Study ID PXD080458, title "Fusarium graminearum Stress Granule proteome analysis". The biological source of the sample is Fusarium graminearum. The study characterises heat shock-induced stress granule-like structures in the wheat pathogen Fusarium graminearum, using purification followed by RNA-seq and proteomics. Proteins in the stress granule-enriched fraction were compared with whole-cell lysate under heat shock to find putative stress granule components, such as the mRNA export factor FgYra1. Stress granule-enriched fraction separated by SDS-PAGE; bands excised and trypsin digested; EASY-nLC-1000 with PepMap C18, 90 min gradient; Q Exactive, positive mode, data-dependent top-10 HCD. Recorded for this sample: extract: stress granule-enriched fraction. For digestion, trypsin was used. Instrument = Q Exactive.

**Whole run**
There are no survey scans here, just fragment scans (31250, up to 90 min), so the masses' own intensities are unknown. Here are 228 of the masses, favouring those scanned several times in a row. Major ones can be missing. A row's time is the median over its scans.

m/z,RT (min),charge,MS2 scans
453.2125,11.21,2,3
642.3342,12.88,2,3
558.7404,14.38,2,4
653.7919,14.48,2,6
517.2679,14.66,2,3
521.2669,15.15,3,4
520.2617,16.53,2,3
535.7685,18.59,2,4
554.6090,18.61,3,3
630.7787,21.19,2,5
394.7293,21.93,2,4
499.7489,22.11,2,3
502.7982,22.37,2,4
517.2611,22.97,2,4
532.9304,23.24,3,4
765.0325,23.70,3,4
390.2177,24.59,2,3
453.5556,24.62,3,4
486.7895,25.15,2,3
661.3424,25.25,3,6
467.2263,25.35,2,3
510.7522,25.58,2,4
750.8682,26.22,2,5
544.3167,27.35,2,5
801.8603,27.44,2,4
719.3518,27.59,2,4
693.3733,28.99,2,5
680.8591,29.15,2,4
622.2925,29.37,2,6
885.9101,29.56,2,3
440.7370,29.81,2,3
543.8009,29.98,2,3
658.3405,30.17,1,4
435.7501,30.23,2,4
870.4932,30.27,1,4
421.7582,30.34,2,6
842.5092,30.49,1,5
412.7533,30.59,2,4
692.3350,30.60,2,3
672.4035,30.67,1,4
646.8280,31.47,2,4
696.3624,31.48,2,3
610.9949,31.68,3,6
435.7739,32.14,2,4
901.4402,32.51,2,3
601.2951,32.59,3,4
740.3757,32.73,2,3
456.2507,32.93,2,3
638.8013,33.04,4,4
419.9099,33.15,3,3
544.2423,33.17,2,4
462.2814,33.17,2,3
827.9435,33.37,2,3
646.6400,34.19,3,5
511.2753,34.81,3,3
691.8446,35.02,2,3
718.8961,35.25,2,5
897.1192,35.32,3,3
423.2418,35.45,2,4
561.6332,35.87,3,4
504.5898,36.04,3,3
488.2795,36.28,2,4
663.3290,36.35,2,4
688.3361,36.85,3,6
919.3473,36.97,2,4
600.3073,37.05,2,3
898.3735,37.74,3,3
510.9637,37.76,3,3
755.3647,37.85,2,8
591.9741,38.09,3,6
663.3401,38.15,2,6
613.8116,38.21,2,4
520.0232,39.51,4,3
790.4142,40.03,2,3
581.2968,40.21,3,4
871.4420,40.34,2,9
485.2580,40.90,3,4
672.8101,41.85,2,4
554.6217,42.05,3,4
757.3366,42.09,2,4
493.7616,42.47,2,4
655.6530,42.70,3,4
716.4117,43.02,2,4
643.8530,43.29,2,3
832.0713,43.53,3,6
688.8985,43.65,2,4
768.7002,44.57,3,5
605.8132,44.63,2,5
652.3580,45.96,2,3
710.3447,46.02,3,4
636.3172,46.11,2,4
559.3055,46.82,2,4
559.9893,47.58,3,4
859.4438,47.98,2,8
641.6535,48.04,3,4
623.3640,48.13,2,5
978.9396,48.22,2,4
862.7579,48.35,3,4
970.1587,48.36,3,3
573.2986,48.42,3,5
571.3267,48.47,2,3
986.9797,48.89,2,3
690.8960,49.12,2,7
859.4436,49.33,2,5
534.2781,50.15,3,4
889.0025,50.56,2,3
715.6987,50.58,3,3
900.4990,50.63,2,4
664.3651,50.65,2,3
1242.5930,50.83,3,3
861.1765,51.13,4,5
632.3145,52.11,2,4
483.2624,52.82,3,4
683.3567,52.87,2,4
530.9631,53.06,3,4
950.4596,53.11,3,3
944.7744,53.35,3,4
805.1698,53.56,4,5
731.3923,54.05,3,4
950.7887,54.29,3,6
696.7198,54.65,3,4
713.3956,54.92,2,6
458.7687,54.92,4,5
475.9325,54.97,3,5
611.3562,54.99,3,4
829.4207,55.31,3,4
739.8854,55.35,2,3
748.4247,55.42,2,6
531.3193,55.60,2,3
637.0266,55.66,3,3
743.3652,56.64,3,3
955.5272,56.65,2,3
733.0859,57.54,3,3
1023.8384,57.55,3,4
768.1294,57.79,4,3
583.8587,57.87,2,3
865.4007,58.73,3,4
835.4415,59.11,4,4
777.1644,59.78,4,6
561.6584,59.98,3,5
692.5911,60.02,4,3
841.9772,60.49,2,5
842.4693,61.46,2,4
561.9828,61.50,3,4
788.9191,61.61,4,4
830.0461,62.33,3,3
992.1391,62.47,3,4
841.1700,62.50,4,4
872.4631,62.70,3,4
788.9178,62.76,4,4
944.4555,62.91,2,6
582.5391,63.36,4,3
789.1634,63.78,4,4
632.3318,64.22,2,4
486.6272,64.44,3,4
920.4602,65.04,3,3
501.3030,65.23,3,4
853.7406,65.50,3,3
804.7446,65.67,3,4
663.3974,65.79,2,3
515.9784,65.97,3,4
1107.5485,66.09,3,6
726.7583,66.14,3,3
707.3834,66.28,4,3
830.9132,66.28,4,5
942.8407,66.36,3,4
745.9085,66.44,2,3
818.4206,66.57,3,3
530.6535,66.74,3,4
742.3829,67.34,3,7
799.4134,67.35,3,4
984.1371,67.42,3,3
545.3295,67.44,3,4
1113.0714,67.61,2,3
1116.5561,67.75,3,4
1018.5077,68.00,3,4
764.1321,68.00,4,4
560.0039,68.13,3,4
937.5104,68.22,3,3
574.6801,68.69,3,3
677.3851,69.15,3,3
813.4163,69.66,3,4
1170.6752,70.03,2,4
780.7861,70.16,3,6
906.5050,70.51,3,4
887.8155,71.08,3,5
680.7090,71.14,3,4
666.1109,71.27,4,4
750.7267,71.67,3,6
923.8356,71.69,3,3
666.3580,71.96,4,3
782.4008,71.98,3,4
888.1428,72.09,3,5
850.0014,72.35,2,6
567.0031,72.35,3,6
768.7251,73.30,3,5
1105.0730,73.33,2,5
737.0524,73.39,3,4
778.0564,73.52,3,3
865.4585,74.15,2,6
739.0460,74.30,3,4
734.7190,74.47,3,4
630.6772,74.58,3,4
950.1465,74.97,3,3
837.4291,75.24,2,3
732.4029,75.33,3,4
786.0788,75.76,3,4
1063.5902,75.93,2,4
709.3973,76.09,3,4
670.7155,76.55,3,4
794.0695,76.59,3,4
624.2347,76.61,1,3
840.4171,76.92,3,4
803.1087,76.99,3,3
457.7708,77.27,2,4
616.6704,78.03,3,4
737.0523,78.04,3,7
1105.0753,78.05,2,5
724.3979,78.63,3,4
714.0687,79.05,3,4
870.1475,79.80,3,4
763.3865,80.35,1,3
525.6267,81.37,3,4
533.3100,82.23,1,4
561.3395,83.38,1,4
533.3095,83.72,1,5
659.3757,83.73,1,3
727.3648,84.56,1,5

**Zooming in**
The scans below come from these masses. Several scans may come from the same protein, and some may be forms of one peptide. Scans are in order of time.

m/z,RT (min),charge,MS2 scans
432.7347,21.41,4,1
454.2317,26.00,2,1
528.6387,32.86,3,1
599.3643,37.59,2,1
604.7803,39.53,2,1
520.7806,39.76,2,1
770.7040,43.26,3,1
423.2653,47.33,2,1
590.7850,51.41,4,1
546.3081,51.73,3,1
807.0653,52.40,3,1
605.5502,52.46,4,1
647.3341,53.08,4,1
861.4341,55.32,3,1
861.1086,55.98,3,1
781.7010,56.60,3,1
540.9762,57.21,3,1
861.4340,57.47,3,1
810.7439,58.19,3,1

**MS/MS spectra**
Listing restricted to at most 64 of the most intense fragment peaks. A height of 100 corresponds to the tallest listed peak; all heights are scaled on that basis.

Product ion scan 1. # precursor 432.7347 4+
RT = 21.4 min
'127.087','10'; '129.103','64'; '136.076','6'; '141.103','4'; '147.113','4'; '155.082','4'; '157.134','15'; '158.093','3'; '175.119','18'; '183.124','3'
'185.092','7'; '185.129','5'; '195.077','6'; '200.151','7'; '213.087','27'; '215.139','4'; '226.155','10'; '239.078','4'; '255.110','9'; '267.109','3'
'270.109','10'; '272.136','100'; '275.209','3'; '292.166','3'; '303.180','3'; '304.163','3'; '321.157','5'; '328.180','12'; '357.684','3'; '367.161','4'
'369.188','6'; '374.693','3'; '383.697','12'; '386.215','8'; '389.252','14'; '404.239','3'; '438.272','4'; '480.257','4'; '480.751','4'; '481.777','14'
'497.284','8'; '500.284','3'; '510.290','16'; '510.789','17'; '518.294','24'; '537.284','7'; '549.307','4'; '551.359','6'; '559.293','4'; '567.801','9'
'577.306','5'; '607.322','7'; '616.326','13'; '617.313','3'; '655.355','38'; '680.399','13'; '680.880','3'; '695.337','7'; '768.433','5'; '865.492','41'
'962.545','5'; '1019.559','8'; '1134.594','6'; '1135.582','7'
Candidates, best first:
1. RDPKPDGPPIHETIR | 99%
From: Chromosome 1, complete genome (FG00949.1, I1RBM1, Gibberella zeae)
Ions assigned: 127.09 [internal-GP-CO], 155.08 [internal-GP], 158.09 [y1-NH3], 175.12 [y1], 185.09 [internal-DP-CO], 213.09 [internal-DP], 215.14 [internal-TI], 226.16 [internal-PK], 255.11 [b2-NH3], 267.11 [internal-HE], 270.11 [internal-PDG], 272.14 [b2], 328.18 [y5++], 367.16 [internal-PDGP], 369.19 [b3], 374.69 [b7-H2O++], 383.70 [b7++], 389.25 [y3], 480.26 [b4-NH3], 480.75 [b9++], 481.78 [y8++], 497.28 [b4], 500.28 [y4-H2O], 510.29 [y9++], 510.79 [y9++ 13C], 518.29 [y4], 559.29 [y10-NH3++], 567.80 [y10++], 577.31 [b5-NH3], 607.32 [y11-H2O++], 616.33 [y11++], 655.36 [y5], 768.43 [y6], 865.49 [y7], 962.55 [y8], 1019.56 [y9], 1134.59 [y10]

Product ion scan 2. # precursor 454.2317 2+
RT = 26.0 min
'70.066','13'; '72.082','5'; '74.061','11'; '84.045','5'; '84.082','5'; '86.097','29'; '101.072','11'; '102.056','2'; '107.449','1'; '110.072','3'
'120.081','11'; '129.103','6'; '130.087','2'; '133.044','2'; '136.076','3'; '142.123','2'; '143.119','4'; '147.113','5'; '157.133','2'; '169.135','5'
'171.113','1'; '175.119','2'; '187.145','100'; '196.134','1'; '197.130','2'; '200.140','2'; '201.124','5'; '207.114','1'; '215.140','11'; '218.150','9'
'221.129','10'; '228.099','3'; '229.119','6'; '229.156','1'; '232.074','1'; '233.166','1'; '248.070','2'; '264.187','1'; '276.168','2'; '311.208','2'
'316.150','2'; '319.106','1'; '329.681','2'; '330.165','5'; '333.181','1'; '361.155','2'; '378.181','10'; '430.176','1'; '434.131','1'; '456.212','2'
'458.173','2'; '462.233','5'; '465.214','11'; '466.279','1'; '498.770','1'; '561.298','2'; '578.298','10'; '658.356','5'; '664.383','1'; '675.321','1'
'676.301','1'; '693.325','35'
Candidates, best first:
1. TLDLSC(cam)AK | 99%
From: Chromosome 1, complete genome (FG00949.1, I1RBM1, Gibberella zeae)
Ions assigned: 74.06 [a1], 84.08 [imm(K-NH3)], 86.10 [imm(L/I)], 129.10 [y1-H2O], 130.09 [y1-NH3], 133.04 [imm(C(cam))], 147.11 [y1], 187.15 [a2], 197.13 [b2-H2O], 200.14 [y2-H2O], 201.12 [y2-NH3], 215.14 [b2], 218.15 [y2], 229.12 [internal-LD], 232.07 [internal-C(cam)A], 248.07 [internal-SC(cam)], 316.15 [internal-DLS], 319.11 [internal-SC(cam)A], 330.17 [b3], 361.16 [y3-NH3], 378.18 [y3], 465.21 [y4], 578.30 [y5], 675.32 [y6-H2O], 676.30 [y6-NH3], 693.33 [y6]

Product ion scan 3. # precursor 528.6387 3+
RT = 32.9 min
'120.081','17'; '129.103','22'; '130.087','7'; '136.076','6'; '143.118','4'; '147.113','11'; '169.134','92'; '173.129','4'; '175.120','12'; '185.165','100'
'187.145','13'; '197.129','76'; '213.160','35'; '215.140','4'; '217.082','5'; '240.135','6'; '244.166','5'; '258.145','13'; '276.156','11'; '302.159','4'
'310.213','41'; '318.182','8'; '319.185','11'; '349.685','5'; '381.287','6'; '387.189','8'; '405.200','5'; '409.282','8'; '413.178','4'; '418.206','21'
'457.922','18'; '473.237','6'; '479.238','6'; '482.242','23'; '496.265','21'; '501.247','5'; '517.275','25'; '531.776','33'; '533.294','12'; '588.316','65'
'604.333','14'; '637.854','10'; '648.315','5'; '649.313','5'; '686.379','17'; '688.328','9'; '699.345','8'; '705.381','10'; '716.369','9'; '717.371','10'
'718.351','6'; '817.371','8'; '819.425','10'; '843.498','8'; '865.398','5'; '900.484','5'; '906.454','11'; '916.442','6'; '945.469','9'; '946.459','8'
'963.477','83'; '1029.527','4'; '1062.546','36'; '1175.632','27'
Candidates, best first:
1. IVPVLVGSNTAKEEK | 99%
From: Chromosome 1, complete genome (FG00949.1, I1RBM1, Gibberella zeae)
Ions assigned: 129.10 [y1-H2O], 130.09 [y1-NH3], 147.11 [y1], 169.13 [internal-VP-CO], 185.17 [a2], 197.13 [internal-VP], 213.16 [b2], 258.15 [y2-H2O], 276.16 [y2], 310.21 [b3], 381.29 [a4], 387.19 [y3-H2O], 405.20 [y3], 409.28 [b4], 457.92 [y13+++], 473.24 [y9-H2O++], 482.24 [y9++], 531.78 [y10++], 533.29 [y4], 588.32 [y11++], 604.33 [y5], 637.85 [y12++], 686.38 [y13++], 705.38 [y6], 819.43 [y7], 906.45 [y8], 945.47 [y9-H2O], 946.46 [y9-NH3], 963.48 [y9], 1062.55 [y10], 1175.63 [y11]

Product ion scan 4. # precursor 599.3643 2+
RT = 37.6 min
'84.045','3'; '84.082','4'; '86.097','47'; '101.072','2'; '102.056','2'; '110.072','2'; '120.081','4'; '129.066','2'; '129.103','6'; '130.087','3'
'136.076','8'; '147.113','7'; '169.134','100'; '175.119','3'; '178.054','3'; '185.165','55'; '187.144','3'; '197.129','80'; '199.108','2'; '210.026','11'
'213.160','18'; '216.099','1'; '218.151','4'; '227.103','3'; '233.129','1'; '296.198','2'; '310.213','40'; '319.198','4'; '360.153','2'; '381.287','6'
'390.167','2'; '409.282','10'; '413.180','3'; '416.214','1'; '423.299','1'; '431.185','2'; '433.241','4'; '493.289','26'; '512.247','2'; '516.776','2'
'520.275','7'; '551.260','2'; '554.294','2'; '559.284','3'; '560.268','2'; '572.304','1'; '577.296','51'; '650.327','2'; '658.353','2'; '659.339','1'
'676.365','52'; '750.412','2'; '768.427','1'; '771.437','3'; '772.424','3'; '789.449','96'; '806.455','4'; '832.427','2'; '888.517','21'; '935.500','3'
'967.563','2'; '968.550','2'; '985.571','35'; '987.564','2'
Relative to scan 3, the neutral mass is about 386.18 Da lighter. Shared peaks include that scan's b2, b3, b4 and y1. Moved by the same mass: scan 3's y5 to 218.15 (y2 here), y6 to 319.20 (y3 here), y7 to 433.24 (y4 here), y8 to 520.28 (y5 here), y9 to 577.30 (y6 here).
Candidates, best first:
1. IVPVLVGSNTAK | 99%
From: Chromosome 1, complete genome (FG00949.1, I1RBM1, Gibberella zeae)
Ions assigned: 84.08 [imm(K-NH3)], 86.10 [imm(L/I)], 129.10 [y1-H2O], 130.09 [y1-NH3], 147.11 [y1], 169.13 [internal-VP-CO], 185.17 [a2], 197.13 [internal-VP], 213.16 [b2], 216.10 [internal-NT], 218.15 [y2], 296.20 [internal-VPV], 310.21 [b3], 319.20 [y3], 360.15 [internal-GSNT], 381.29 [a4], 409.28 [b4], 416.21 [y4-NH3], 433.24 [y4], 493.29 [y10++], 520.28 [y5], 559.28 [y6-H2O], 560.27 [y6-NH3], 577.30 [y6], 658.35 [y7-H2O], 659.34 [y7-NH3], 676.37 [y7], 771.44 [y8-H2O], 772.42 [y8-NH3], 789.45 [y8], 888.52 [y9], 967.56 [y10-H2O], 968.55 [y10-NH3], 985.57 [y10]

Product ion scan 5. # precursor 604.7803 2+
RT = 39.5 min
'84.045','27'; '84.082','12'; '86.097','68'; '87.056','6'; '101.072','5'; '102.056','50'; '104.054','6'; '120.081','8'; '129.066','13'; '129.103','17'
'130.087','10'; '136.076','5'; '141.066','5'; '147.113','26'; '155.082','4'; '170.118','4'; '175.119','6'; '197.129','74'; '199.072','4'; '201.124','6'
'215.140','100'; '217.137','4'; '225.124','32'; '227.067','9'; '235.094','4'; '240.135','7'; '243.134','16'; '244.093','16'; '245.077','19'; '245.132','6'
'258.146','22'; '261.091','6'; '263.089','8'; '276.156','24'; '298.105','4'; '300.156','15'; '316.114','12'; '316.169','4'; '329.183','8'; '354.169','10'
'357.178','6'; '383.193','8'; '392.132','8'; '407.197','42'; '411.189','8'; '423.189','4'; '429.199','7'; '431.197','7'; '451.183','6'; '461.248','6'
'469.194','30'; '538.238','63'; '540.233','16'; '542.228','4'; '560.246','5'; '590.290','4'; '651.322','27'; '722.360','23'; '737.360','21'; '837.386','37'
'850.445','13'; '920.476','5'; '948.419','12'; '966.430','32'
Candidates, best first:
1. ELEDAIMMEK | 99%
From: Chromosome 1, complete genome (FG00949.1, I1RBM1, Gibberella zeae)
Ions assigned: 84.05 [imm(E-H2O)], 84.08 [imm(K-NH3)], 86.10 [imm(L/I)], 102.06 [a1], 104.05 [imm(M)], 129.10 [y1-H2O], 130.09 [y1-NH3], 147.11 [y1], 215.14 [a2], 217.14 [internal-IM-CO], 225.12 [b2-H2O], 227.07 [internal-ED-H2O], 235.09 [internal-MM-CO], 243.13 [b2], 245.08 [internal-ED], 245.13 [internal-IM], 258.15 [y2-H2O], 261.09 [internal-ME], 263.09 [internal-MM], 276.16 [y2], 298.11 [internal-EDA-H2O], 300.16 [internal-DAI], 316.11 [internal-EDA], 316.17 [internal-AIM], 354.17 [b3-H2O], 392.13 [internal-MME], 407.20 [y3], 429.20 [internal-LEDA], 431.20 [internal-DAIM], 469.19 [b4-H2O], 538.24 [y4], 540.23 [b5-H2O], 651.32 [y5], 722.36 [y6], 837.39 [y7], 948.42 [y8-H2O], 966.43 [y8]

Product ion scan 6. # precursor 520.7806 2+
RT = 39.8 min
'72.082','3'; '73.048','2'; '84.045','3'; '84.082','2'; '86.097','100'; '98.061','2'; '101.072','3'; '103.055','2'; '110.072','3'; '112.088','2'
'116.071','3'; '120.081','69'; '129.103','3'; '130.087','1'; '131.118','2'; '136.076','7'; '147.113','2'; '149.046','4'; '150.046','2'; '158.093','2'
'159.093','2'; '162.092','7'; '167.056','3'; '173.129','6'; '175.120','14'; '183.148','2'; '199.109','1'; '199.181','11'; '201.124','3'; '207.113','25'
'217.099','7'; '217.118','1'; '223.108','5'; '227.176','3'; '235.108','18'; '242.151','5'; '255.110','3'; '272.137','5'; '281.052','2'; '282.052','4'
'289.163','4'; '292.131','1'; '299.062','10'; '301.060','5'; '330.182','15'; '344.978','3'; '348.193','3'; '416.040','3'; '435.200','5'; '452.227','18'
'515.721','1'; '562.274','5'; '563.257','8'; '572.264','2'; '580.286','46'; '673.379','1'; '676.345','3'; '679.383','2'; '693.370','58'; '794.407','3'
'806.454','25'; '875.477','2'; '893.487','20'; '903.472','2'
Candidates, best first:
1. FSIIQYNR | 99%
From: Chromosome 1, complete genome (FG00949.1, I1RBM1, Gibberella zeae)
Ions assigned: 84.05 [imm(Q-NH3)], 86.10 [imm(L/I)], 101.07 [imm(Q)], 112.09 [imm(R-NH3)], 120.08 [imm(F)], 136.08 [imm(Y)], 158.09 [y1-NH3], 173.13 [internal-SI-CO], 175.12 [y1], 199.18 [internal-II-CO], 201.12 [internal-SI], 207.11 [a2], 217.10 [b2-H2O], 227.18 [internal-II], 235.11 [b2], 242.15 [internal-IQ], 272.14 [y2-NH3], 289.16 [y2], 292.13 [internal-QY], 330.18 [b3-H2O], 348.19 [b3], 435.20 [y3-NH3], 452.23 [y3], 562.27 [y4-H2O], 563.26 [y4-NH3], 580.29 [y4], 676.35 [y5-NH3], 693.37 [y5], 806.45 [y6], 875.48 [y7-H2O], 893.49 [y7]

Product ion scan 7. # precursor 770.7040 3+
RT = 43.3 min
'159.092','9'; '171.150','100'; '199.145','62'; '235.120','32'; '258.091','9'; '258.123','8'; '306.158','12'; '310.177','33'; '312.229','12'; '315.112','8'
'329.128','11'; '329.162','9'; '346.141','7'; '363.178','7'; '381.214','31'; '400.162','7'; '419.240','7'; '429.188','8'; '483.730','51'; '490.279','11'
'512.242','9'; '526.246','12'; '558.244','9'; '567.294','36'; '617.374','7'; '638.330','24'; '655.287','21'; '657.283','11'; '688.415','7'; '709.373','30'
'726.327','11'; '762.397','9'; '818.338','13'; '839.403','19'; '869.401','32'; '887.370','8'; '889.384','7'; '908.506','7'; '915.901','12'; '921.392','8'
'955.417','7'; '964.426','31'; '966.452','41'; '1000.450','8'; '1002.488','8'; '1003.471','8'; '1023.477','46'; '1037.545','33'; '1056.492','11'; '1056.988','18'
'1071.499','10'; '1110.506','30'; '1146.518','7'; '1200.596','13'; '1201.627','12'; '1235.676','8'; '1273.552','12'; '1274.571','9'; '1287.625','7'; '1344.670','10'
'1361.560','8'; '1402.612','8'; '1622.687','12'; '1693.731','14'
Candidates, best first:
1. VVIAPHAGYEYSGPC(cam)AAWAYK | 99%
From: Chromosome 1, complete genome (FG00949.1, I1RBM1, Gibberella zeae)
Ions assigned: 159.09 [imm(W)], 171.15 [a2], 199.15 [b2], 235.12 [internal-PH], 258.09 [internal-PC(cam)], 258.12 [internal-AW], 306.16 [internal-APH], 310.18 [y2], 312.23 [b3], 315.11 [internal-GPC(cam)], 329.13 [internal-PC(cam)A], 329.16 [internal-AAW], 363.18 [internal-PHAG], 381.21 [y3], 400.16 [internal-PC(cam)AA], 419.24 [internal-IAPH], 429.19 [internal-HAGY], 483.73 [y8++], 512.24 [y9++], 567.29 [y4], 617.37 [b6], 638.33 [y5], 655.29 [internal-PHAGYE], 657.28 [internal-PC(cam)AAWA], 688.42 [b7], 709.37 [y6], 869.40 [y7], 908.51 [b9], 915.90 [y16++], 955.42 [y17-H2O++], 964.43 [y17++], 966.45 [y8], 1023.48 [y9], 1037.55 [b10], 1056.49 [y19++], 1056.99 [y19++ 13C], 1110.51 [y10], 1200.60 [b11], 1287.63 [b12], 1344.67 [b13], 1402.61 [y12], 1622.69 [y14], 1693.73 [y15]

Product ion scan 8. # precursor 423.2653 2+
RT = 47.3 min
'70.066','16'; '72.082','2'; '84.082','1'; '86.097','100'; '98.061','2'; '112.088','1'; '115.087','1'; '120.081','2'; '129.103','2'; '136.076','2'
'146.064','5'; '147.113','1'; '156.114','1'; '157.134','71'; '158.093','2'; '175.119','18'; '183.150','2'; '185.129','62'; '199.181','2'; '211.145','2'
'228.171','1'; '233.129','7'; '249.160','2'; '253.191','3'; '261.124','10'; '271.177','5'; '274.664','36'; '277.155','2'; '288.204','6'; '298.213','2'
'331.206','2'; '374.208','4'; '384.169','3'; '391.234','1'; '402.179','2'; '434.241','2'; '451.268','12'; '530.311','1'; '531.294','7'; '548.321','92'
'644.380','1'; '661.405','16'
Candidates, best first:
1. ALLPYLR | 99%
From: Chromosome 1, complete genome (FG00949.1, I1RBM1, Gibberella zeae)
Ions assigned: 70.07 [imm(P)], 86.10 [imm(L/I)], 112.09 [imm(R-NH3)], 136.08 [imm(Y)], 157.13 [a2], 158.09 [y1-NH3], 175.12 [y1], 183.15 [internal-LP-CO], 185.13 [b2], 211.15 [internal-LP], 233.13 [internal-PY-CO], 249.16 [internal-YL-CO], 261.12 [internal-PY], 271.18 [y2-NH3], 274.66 [y4++], 277.16 [internal-YL], 288.20 [y2], 298.21 [b3], 331.21 [y5++], 374.21 [internal-LPY], 434.24 [y3-NH3], 451.27 [y3], 530.31 [y4-H2O], 531.29 [y4-NH3], 548.32 [y4], 644.38 [y5-NH3], 661.41 [y5]

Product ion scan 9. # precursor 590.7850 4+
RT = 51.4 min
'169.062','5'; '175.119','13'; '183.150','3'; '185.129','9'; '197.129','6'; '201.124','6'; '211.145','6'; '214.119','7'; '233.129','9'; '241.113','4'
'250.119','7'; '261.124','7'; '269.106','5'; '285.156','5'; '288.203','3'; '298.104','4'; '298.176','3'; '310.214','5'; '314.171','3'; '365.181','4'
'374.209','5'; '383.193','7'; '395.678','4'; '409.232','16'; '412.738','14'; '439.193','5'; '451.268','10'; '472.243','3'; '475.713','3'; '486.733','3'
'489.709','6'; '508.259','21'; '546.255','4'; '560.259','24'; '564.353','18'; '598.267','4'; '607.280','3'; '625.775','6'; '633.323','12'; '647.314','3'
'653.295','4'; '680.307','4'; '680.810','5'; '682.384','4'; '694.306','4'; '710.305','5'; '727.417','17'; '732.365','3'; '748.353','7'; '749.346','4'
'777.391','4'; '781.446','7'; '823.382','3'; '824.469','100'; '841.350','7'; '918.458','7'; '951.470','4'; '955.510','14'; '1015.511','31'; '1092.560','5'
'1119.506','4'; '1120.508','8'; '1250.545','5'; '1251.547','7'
Candidates, best first:
1. QGEINEHSLEMHMPYLYLR | 90%
From: Chromosome 1, complete genome (FG00949.1, I1RBM1, Gibberella zeae)
Ions assigned: 169.06 [b2-NH3], 175.12 [y1], 201.12 [internal-SL], 233.13 [internal-PY-CO], 241.11 [internal-MH-CO], 261.12 [internal-PY], 269.11 [internal-MH], 288.20 [y2], 298.10 [b3-NH3], 374.21 [internal-PYL], 395.68 [b7-H2O++], 412.74 [y6++], 439.19 [b8-H2O++], 451.27 [y3], 560.26 [b10-H2O++], 564.35 [y4], 625.78 [b11-H2O++], 653.30 [b6-H2O], 694.31 [b12-H2O++], 727.42 [y5], 824.47 [y6], 955.51 [y7], 1092.56 [y8], 1119.51 [b10-H2O], 1250.55 [b11-H2O], 1251.55 [b11-H2O 13C]
Another precursor seems to contribute: ALEASPLVIAVNYPGLDSHPHR (4+, m/z 589.82): 185.13 [b2], 314.17 [b3], 409.23 [y3], 472.24 [b5], 633.32 [y5], 682.38 [b7], 748.35 [y6], 781.45 [b8], 918.46 [y8], 1015.51 [y9]

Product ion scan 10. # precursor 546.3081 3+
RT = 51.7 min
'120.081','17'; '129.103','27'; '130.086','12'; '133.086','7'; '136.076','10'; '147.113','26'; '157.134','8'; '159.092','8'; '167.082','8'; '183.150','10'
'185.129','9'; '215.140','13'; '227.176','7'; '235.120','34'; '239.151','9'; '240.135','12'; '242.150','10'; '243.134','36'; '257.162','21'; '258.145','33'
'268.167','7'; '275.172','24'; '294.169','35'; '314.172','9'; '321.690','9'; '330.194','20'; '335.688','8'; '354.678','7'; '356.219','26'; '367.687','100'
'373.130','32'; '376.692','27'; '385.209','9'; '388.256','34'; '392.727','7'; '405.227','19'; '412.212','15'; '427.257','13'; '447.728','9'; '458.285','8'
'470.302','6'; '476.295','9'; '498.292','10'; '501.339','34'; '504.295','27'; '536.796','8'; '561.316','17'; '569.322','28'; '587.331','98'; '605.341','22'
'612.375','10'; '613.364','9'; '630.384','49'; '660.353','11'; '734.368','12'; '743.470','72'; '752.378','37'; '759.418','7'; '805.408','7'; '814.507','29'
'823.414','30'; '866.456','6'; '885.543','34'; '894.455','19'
Candidates, best first:
1. HPIGVTM(ox)AALELLQK | 99%
From: Chromosome 1, complete genome (FG00949.1, I1RBM1, Gibberella zeae)
Ions assigned: 129.10 [y1-H2O], 130.09 [y1-NH3], 147.11 [y1], 157.13 [internal-AL-CO], 185.13 [internal-AL], 215.14 [internal-LE-CO], 227.18 [internal-LL], 235.12 [b2], 242.15 [internal-LQ], 243.13 [internal-LE], 257.16 [y2-H2O], 258.15 [y2-NH3], 268.17 [internal-PIG], 275.17 [y2], 294.17 [b6-H2O++], 314.17 [internal-ALE], 330.19 [b3-H2O], 356.22 [internal-LEL], 367.69 [b7-H2O++], 376.69 [b7++], 385.21 [internal-AALE], 388.26 [y3], 405.23 [b4], 412.21 [b8++], 427.26 [internal-ALEL], 447.73 [b9++], 501.34 [y4], 504.30 [b5], 587.33 [b6-H2O], 605.34 [b6], 612.38 [y5-H2O], 613.36 [y5-NH3], 630.38 [y5], 734.37 [b7-H2O], 743.47 [y6], 752.38 [b7], 759.42 [b8-CH4SO], 805.41 [b8-H2O], 814.51 [y7], 823.41 [b8], 866.46 [a9], 885.54 [y8], 894.46 [b9]

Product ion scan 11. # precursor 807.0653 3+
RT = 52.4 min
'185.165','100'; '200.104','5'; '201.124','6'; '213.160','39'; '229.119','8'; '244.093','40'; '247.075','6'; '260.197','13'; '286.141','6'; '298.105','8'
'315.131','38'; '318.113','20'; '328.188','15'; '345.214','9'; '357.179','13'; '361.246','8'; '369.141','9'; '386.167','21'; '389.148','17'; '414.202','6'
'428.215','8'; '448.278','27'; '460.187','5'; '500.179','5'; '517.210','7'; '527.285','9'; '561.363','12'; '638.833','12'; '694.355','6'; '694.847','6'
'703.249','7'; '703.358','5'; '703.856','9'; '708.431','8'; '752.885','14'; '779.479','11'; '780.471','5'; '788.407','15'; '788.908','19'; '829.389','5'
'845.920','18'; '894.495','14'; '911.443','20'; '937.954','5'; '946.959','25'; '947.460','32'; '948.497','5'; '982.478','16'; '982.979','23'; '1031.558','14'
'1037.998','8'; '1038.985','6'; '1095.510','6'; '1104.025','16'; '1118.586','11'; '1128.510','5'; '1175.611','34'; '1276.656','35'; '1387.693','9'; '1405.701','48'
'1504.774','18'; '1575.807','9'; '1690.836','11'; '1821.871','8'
Candidates, best first:
1. VIDQAAMDAVETGSHDAFISTLK | 99%
From: Chromosome 1, complete genome (FG00949.1, I1RBM1, Gibberella zeae)
Ions assigned: 185.17 [a2], 200.10 [internal-QA], 201.12 [internal-IS], 213.16 [b2], 229.12 [internal-ID], 244.09 [internal-DQ], 247.08 [internal-MD], 260.20 [y2], 286.14 [internal-DAV], 315.13 [internal-DQA], 318.11 [internal-AMD], 328.19 [b3], 357.18 [internal-IDQ], 361.25 [y3], 386.17 [internal-DQAA], 389.15 [internal-AAMD], 428.22 [internal-IDQA], 448.28 [y4], 527.29 [b5], 561.36 [y5], 638.83 [y12++], 694.36 [y13-H2O++], 694.85 [y13-NH3++], 703.36 [y13++], 708.43 [y6], 752.89 [y14++], 788.41 [y15++], 788.91 [y15++ 13C], 845.92 [y16++], 894.50 [y8], 911.44 [y17++], 937.95 [y18-H2O++], 946.96 [y18++], 947.46 [y18++ 13C], 982.48 [y19++], 982.98 [y19++ 13C], 1031.56 [y9], 1038.00 [y20-NH3++], 1095.51 [y21-NH3++], 1104.03 [y21++], 1118.59 [y10], 1175.61 [y11], 1276.66 [y12], 1387.69 [y13-H2O], 1405.70 [y13], 1504.77 [y14], 1575.81 [y15], 1690.84 [y16], 1821.87 [y17]

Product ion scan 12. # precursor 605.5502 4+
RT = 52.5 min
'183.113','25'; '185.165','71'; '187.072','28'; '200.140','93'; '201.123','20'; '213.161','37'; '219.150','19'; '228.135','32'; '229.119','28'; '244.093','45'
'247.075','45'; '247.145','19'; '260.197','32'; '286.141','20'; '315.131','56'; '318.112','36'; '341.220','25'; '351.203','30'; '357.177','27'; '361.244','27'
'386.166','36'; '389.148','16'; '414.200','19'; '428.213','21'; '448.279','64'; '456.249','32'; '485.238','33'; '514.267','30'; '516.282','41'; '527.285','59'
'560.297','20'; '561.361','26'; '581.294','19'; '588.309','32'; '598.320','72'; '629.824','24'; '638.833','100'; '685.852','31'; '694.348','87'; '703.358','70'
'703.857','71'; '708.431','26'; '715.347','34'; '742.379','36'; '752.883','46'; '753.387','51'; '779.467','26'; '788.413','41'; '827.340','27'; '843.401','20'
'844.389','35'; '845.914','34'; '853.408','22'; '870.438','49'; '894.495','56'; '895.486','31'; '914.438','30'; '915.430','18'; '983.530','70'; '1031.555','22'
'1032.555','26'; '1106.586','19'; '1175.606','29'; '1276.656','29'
Same neutral mass as scan 11, in a different charge state and at about the same time. Shared peaks include that scan's y9, y11, y12, y12++, y13++, y14++, y15++ and y16++.
Candidates, best first:
1. VIDQAAMDAVETGSHDAFISTLK | 99%
From: Chromosome 1, complete genome (FG00949.1, I1RBM1, Gibberella zeae)
Ions assigned: 183.11 [internal-IS-H2O], 185.17 [a2], 187.07 [internal-DA], 201.12 [internal-IS], 213.16 [b2], 229.12 [internal-ID], 244.09 [internal-DQ], 247.08 [internal-MD], 260.20 [y2], 286.14 [internal-DAV], 315.13 [internal-DQA], 318.11 [internal-AMD], 357.18 [internal-IDQ], 361.24 [y3], 386.17 [internal-DQAA], 389.15 [internal-AAMD], 428.21 [internal-IDQA], 448.28 [y4], 456.25 [b4], 516.28 [y9++], 527.29 [b5], 561.36 [y5], 581.29 [b6-NH3], 588.31 [y11++], 598.32 [b6], 629.82 [y12-H2O++], 638.83 [y12++], 694.35 [y13-H2O++], 703.36 [y13++], 703.86 [y13++ 13C], 708.43 [y6], 752.88 [y14++], 753.39 [y14++ 13C], 779.47 [y7], 788.41 [y15++], 844.39 [b8], 845.91 [y16++], 894.50 [y8], 915.43 [b9], 1031.56 [y9], 1032.56 [y9 13C], 1175.61 [y11], 1276.66 [y12]
Another precursor seems to contribute: NLLQEVYFGK (2+, m/z 605.83): 228.14 [b2], 341.22 [b3], 351.20 [y3], 514.27 [y4], 742.38 [y6], 870.44 [y7]

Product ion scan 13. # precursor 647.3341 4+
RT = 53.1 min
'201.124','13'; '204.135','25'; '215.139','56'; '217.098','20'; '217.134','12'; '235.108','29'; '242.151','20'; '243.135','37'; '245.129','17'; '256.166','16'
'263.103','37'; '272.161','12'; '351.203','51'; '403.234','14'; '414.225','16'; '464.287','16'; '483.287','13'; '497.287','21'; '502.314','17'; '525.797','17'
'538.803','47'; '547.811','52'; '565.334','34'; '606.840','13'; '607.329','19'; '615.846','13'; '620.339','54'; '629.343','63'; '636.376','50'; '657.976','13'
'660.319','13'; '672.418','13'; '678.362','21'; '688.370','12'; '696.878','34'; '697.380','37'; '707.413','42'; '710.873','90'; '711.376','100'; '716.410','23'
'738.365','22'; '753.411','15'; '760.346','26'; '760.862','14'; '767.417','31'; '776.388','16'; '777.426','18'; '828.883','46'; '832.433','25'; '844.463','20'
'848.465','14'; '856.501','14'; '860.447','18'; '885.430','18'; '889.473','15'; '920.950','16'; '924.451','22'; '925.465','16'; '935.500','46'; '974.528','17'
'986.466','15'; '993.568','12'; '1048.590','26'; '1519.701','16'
Candidates, best first:
1. RVFVLGPSHTYYLEGC(cam)AATIFGK | 99%
From: Chromosome 1, complete genome (FG00949.1, I1RBM1, Gibberella zeae)
Ions assigned: 204.14 [y2], 215.14 [internal-TI], 243.14 [internal-LE], 351.20 [y3], 464.29 [y4], 497.29 [b9++], 502.31 [b4], 538.80 [b10-H2O++], 547.81 [b10++], 565.33 [y5], 620.34 [b11-H2O++], 629.34 [b11++], 636.38 [y6], 657.98 [y18+++], 672.42 [b6], 707.41 [y7], 710.87 [b12++], 711.38 [b12++ 13C], 767.42 [b13++], 856.50 [b8], 860.45 [b15++], 924.45 [y9], 986.47 [y18++], 993.57 [b9]

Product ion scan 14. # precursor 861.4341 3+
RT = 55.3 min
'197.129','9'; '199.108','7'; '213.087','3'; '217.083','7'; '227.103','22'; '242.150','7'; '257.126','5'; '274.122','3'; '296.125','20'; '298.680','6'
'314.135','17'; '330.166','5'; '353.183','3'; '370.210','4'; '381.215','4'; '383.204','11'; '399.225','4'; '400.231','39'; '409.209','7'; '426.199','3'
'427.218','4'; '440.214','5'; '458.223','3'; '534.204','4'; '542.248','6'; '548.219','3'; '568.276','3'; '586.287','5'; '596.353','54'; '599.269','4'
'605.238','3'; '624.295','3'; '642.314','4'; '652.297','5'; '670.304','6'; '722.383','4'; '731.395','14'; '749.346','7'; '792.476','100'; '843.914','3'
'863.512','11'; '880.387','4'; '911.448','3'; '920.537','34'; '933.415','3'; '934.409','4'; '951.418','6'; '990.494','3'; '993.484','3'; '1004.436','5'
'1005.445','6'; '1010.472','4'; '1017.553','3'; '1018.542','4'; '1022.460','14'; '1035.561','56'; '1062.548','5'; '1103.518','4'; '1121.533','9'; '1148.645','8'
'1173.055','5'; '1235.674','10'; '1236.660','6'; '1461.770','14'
Candidates, best first:
1. SELQQYMAAVPESIN(deam)GAPVPVPGAR | 99%
From: Chromosome 1, complete genome (FG00949.1, I1RBM1, Gibberella zeae)
Ions assigned: 197.13 [internal-VP], 199.11 [internal-PE-CO], 217.08 [b2], 227.10 [internal-PE], 242.15 [internal-LQ], 257.13 [internal-QQ], 274.12 [internal-MAA], 296.13 [internal-PES-H2O], 298.68 [y6++], 314.14 [internal-PES], 330.17 [b3], 370.21 [internal-LQQ], 383.20 [y4-NH3], 400.23 [y4], 427.22 [internal-PESI], 440.21 [b4-H2O], 458.22 [b4], 542.25 [internal-PESIN(deam)], 568.28 [b5-H2O], 586.29 [b5], 596.35 [y6], 599.27 [internal-PESIN(deam)G], 722.38 [y15-H2O++], 731.40 [y15++], 749.35 [b6], 792.48 [y8], 863.51 [y9], 880.39 [b7], 920.54 [y10], 933.42 [b8-H2O], 934.41 [b8-NH3], 951.42 [b8], 990.49 [y20-NH3++], 1005.45 [b9-NH3], 1018.54 [y11-NH3], 1022.46 [b9], 1035.56 [y11], 1103.52 [b10-H2O], 1121.53 [b10], 1148.65 [y12], 1235.67 [y13], 1461.77 [y15]

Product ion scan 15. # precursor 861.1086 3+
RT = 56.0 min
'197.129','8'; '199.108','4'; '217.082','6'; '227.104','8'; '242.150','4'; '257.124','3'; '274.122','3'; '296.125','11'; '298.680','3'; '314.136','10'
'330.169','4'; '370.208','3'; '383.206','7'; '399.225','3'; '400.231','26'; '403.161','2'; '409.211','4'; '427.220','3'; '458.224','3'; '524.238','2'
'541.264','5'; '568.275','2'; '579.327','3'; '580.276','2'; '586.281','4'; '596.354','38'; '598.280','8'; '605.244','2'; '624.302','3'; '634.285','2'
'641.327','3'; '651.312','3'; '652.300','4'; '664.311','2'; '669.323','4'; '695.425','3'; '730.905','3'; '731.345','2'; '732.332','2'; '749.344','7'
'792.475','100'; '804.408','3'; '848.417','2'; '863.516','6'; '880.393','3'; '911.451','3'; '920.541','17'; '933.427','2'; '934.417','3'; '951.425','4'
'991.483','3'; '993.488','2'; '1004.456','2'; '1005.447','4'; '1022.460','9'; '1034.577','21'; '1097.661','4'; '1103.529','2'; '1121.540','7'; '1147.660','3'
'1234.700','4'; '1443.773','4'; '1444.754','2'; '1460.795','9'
Compared with scan 14, this peptide measures about 0.98 Da lighter. Shared peaks include scan 14's b9, b10, y4, y6, y6++, y8, y9 and y10. Moved by the same mass, divided by the ion's charge: scan 14's y11 to 1034.58, y12 to 1147.66, y13 to 1234.70, y15 to 1460.80, y15++ to 730.91.
Candidates, best first:
1. SELQQYMAAVPESINGAPVPVPGAR | 99%
From: Chromosome 1, complete genome (FG00949.1, I1RBM1, Gibberella zeae)
Ions assigned: 197.13 [internal-VP], 199.11 [internal-PE-CO], 217.08 [b2], 227.10 [internal-PE], 242.15 [internal-LQ], 257.12 [internal-QQ], 274.12 [internal-MAA], 296.13 [internal-PES-H2O], 298.68 [y6++], 314.14 [internal-PES], 330.17 [b3], 370.21 [internal-LQQ], 383.21 [y4-NH3], 400.23 [y4], 427.22 [internal-PESI], 458.22 [b4], 541.26 [internal-PESIN], 568.28 [b5-H2O], 579.33 [y6-NH3], 586.28 [b5], 596.35 [y6], 695.43 [y7], 730.91 [y15++], 731.35 [b6-H2O], 732.33 [b6-NH3], 749.34 [b6], 792.48 [y8], 863.52 [y9], 880.39 [b7], 920.54 [y10], 933.43 [b8-H2O], 951.43 [b8], 1004.46 [b9-H2O], 1005.45 [b9-NH3], 1022.46 [b9], 1034.58 [y11], 1103.53 [b10-H2O], 1121.54 [b10], 1147.66 [y12], 1234.70 [y13], 1443.77 [y15-NH3], 1460.80 [y15]

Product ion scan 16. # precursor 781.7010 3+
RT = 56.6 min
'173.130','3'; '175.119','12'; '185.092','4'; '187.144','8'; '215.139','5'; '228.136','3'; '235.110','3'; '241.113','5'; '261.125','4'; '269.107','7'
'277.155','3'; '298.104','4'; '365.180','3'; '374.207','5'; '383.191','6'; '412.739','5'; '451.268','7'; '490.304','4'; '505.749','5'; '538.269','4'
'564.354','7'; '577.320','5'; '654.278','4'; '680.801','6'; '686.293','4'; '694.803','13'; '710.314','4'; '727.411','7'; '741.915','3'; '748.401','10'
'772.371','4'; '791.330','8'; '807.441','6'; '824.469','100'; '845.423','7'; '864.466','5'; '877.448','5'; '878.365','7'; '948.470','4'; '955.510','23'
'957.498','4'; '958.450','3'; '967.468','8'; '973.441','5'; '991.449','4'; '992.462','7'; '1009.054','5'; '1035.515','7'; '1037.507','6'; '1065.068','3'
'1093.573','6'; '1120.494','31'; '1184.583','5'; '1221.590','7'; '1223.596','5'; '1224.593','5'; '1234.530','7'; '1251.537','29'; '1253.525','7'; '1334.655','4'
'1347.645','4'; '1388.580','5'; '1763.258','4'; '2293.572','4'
Compared with scan 9, the neutral mass is about 17.03 Da lighter. Shared peaks include that scan's y1, y3, y4, y5, y6, y6++ and y7.
Candidates, best first:
1. (pyro)-QGEINEHSLEMHMPYLYLR | 99%
From: Chromosome 1, complete genome (FG00949.1, I1RBM1, Gibberella zeae)
Ions assigned: 175.12 [y1], 228.14 [internal-IN], 241.11 [internal-MH-CO], 261.13 [internal-PY], 269.11 [internal-MH], 277.16 [internal-YL], 298.10 [b3], 374.21 [internal-PYL], 412.74 [y6++], 451.27 [y3], 538.27 [y8-NH3++], 564.35 [y4], 654.28 [b6], 686.29 [b12-NH3++], 694.80 [b12++], 727.41 [y5], 791.33 [b7], 807.44 [y6-NH3], 824.47 [y6], 845.42 [y13++], 878.37 [b8], 955.51 [y7], 958.45 [y15-NH3++], 973.44 [b9-H2O], 991.45 [b9], 1120.49 [b10], 1223.60 [y9], 1224.59 [y9 13C], 1251.54 [b11], 1334.66 [y10-H2O], 1388.58 [b12]

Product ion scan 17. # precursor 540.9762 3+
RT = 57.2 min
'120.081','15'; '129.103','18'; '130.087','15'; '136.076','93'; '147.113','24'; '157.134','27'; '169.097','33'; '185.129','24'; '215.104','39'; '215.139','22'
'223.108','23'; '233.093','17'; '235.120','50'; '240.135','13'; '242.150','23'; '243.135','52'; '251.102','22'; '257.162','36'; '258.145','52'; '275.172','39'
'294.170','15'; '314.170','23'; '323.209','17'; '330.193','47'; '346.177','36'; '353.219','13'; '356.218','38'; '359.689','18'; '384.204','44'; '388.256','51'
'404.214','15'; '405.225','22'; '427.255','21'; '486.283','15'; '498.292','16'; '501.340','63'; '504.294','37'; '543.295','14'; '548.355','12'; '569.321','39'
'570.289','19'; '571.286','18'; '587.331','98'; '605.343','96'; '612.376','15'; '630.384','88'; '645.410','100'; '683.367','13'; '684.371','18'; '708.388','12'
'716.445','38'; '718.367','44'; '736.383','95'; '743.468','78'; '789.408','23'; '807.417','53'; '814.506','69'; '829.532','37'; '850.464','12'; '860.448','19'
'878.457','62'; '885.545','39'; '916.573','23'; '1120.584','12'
Compared with scan 10, the neutral mass is about 16.00 Da lighter. Recurring here: scan 10's y1, y2, y3, y4, y5, y6, y7 and y8. Moved by the same mass, divided by the ion's charge: that scan's b7 to 736.38, b8 to 807.42, b8++ to 404.21, b9 to 878.46.
Candidates, best first:
1. HPIGVTMAALELLQK | 99%
From: Chromosome 1, complete genome (FG00949.1, I1RBM1, Gibberella zeae)
Ions assigned: 129.10 [y1-H2O], 130.09 [y1-NH3], 147.11 [y1], 157.13 [internal-AL-CO], 185.13 [internal-AL], 215.14 [internal-LE-CO], 235.12 [b2], 242.15 [internal-LQ], 243.14 [internal-LE], 257.16 [y2-H2O], 258.15 [y2-NH3], 275.17 [y2], 294.17 [b6-H2O++], 314.17 [internal-ALE], 330.19 [b3-H2O], 356.22 [internal-LEL], 359.69 [b7-H2O++], 388.26 [y3], 404.21 [b8++], 405.23 [b4], 427.26 [internal-ALEL], 486.28 [b5-H2O], 501.34 [y4], 504.29 [b5], 587.33 [b6-H2O], 605.34 [b6], 612.38 [y5-H2O], 630.38 [y5], 708.39 [a7], 718.37 [b7-H2O], 736.38 [b7], 743.47 [y6], 789.41 [b8-H2O], 807.42 [b8], 814.51 [y7], 850.46 [a9], 860.45 [b9-H2O], 878.46 [b9], 885.55 [y8], 1120.58 [b11]

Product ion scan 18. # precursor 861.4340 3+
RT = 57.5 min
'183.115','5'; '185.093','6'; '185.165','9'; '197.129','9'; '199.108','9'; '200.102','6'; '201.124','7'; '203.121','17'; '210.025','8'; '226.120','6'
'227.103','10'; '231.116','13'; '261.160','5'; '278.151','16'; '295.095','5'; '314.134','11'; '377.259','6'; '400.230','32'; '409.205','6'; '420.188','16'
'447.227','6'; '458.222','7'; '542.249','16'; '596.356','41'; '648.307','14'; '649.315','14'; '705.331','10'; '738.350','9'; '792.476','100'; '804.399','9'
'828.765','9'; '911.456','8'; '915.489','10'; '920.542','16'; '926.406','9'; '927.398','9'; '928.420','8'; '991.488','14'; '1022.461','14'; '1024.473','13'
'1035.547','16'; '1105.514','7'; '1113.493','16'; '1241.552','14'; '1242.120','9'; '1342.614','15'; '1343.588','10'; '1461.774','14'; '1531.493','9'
The same precursor as scan 14, but 2 min later. The peaks in common include that scan's b4, b9, y4, y6, y8, y10, y11 and y15.
Candidates, best first:
1. SELQQYMAAVPESIN(deam)GAPVPVPGAR | 90%
From: Chromosome 1, complete genome (FG00949.1, I1RBM1, Gibberella zeae)
Ions assigned: 226.12 [internal-GAP], 314.13 [internal-PES], 400.23 [y4], 420.19 [internal-QQY], 458.22 [b4], 542.25 [internal-PESIN(deam)], 596.36 [y6], 792.48 [y8], 920.54 [y10], 1022.46 [b9], 1035.55 [y11], 1461.77 [y15]

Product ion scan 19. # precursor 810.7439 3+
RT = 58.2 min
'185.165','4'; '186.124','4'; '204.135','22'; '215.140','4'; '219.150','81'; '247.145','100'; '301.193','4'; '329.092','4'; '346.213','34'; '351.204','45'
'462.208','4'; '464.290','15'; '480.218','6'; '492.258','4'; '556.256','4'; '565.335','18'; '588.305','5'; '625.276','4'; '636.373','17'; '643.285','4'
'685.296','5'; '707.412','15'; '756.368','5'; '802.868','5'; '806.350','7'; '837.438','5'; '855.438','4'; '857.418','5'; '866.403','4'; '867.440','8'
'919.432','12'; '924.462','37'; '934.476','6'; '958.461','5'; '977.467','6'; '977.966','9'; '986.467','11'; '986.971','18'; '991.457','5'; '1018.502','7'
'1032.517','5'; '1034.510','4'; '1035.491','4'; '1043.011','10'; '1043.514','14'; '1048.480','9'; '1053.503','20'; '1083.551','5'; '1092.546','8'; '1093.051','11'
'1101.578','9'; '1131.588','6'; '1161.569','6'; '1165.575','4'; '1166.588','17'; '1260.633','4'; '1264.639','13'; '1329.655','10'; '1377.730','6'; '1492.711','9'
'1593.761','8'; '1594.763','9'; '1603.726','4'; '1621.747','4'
Against scan 13, this peptide measures about 156.10 Da lighter. Recurring here: scan 13's y2, y3, y4, y5, y6, y7, y9 and y18++. Moved by the same mass: that scan's b4 to 346.21 (b3 here).
Candidates, best first:
1. VFVLGPSHTYYLEGC(cam)AATIFGK | 99%
From: Chromosome 1, complete genome (FG00949.1, I1RBM1, Gibberella zeae)
Ions assigned: 186.12 [y2-H2O], 204.14 [y2], 215.14 [internal-TI], 219.15 [a2], 247.15 [b2], 346.21 [b3], 351.20 [y3], 464.29 [y4], 565.34 [y5], 636.37 [y6], 707.41 [y7], 867.44 [y8], 924.46 [y9], 977.47 [y18-H2O++], 977.97 [y18-NH3++], 986.47 [y18++], 986.97 [y18++ 13C], 1035.49 [y10-H2O], 1043.01 [y19++], 1043.51 [y19++ 13C], 1053.50 [y10], 1092.55 [y20++], 1093.05 [y20++ 13C], 1101.58 [b10], 1166.59 [y11], 1264.64 [b11], 1329.66 [y12], 1377.73 [b12], 1492.71 [y13], 1593.76 [y14], 1594.76 [y14 13C]

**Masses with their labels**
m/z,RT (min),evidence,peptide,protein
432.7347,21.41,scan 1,RDPKPDGPPIHETIR,"Chromosome 1, complete genome (I1RBM1)"
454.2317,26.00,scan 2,TLDLSC(cam)AK,"Chromosome 1, complete genome (I1RBM1)"
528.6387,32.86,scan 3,IVPVLVGSNTAKEEK,"Chromosome 1, complete genome (I1RBM1)"
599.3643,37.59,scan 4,IVPVLVGSNTAK,"Chromosome 1, complete genome (I1RBM1)"
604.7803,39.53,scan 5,ELEDAIMMEK,"Chromosome 1, complete genome (I1RBM1)"
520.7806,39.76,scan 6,FSIIQYNR,"Chromosome 1, complete genome (I1RBM1)"
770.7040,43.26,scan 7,VVIAPHAGYEYSGPC(cam)AAWAYK,"Chromosome 1, complete genome (I1RBM1)"
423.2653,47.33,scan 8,ALLPYLR,"Chromosome 1, complete genome (I1RBM1)"
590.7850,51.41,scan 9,QGEINEHSLEMHMPYLYLR,"Chromosome 1, complete genome (I1RBM1)"
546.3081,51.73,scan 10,HPIGVTM(ox)AALELLQK,"Chromosome 1, complete genome (I1RBM1)"
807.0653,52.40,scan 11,VIDQAAMDAVETGSHDAFISTLK,"Chromosome 1, complete genome (I1RBM1)"
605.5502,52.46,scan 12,VIDQAAMDAVETGSHDAFISTLK,"Chromosome 1, complete genome (I1RBM1)"
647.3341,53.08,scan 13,RVFVLGPSHTYYLEGC(cam)AATIFGK,"Chromosome 1, complete genome (I1RBM1)"
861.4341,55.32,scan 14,SELQQYMAAVPESIN(deam)GAPVPVPGAR,"Chromosome 1, complete genome (I1RBM1)"
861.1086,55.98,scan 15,SELQQYMAAVPESINGAPVPVPGAR,"Chromosome 1, complete genome (I1RBM1)"
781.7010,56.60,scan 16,(pyro)-QGEINEHSLEMHMPYLYLR,"Chromosome 1, complete genome (I1RBM1)"
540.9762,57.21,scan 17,HPIGVTMAALELLQK,"Chromosome 1, complete genome (I1RBM1)"
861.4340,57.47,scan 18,SELQQYMAAVPESIN(deam)GAPVPVPGAR,"Chromosome 1, complete genome (I1RBM1)"
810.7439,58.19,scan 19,VFVLGPSHTYYLEGC(cam)AATIFGK,"Chromosome 1, complete genome (I1RBM1)"

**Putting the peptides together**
- Scans 1, 2, 3, 4, 5, 6, 7, 8, 9, 10, 11, 12, 13, 14, 15, 16, 17, 18 and 19: 14 peptides of Chromosome 1, complete genome (FG00949.1, I1RBM1, Gibberella zeae). These scans cover residues 22-98, 115-124, 128-146, 160-174, 179-185, 224-261, 271-285 and 295-302 of its 323 residues.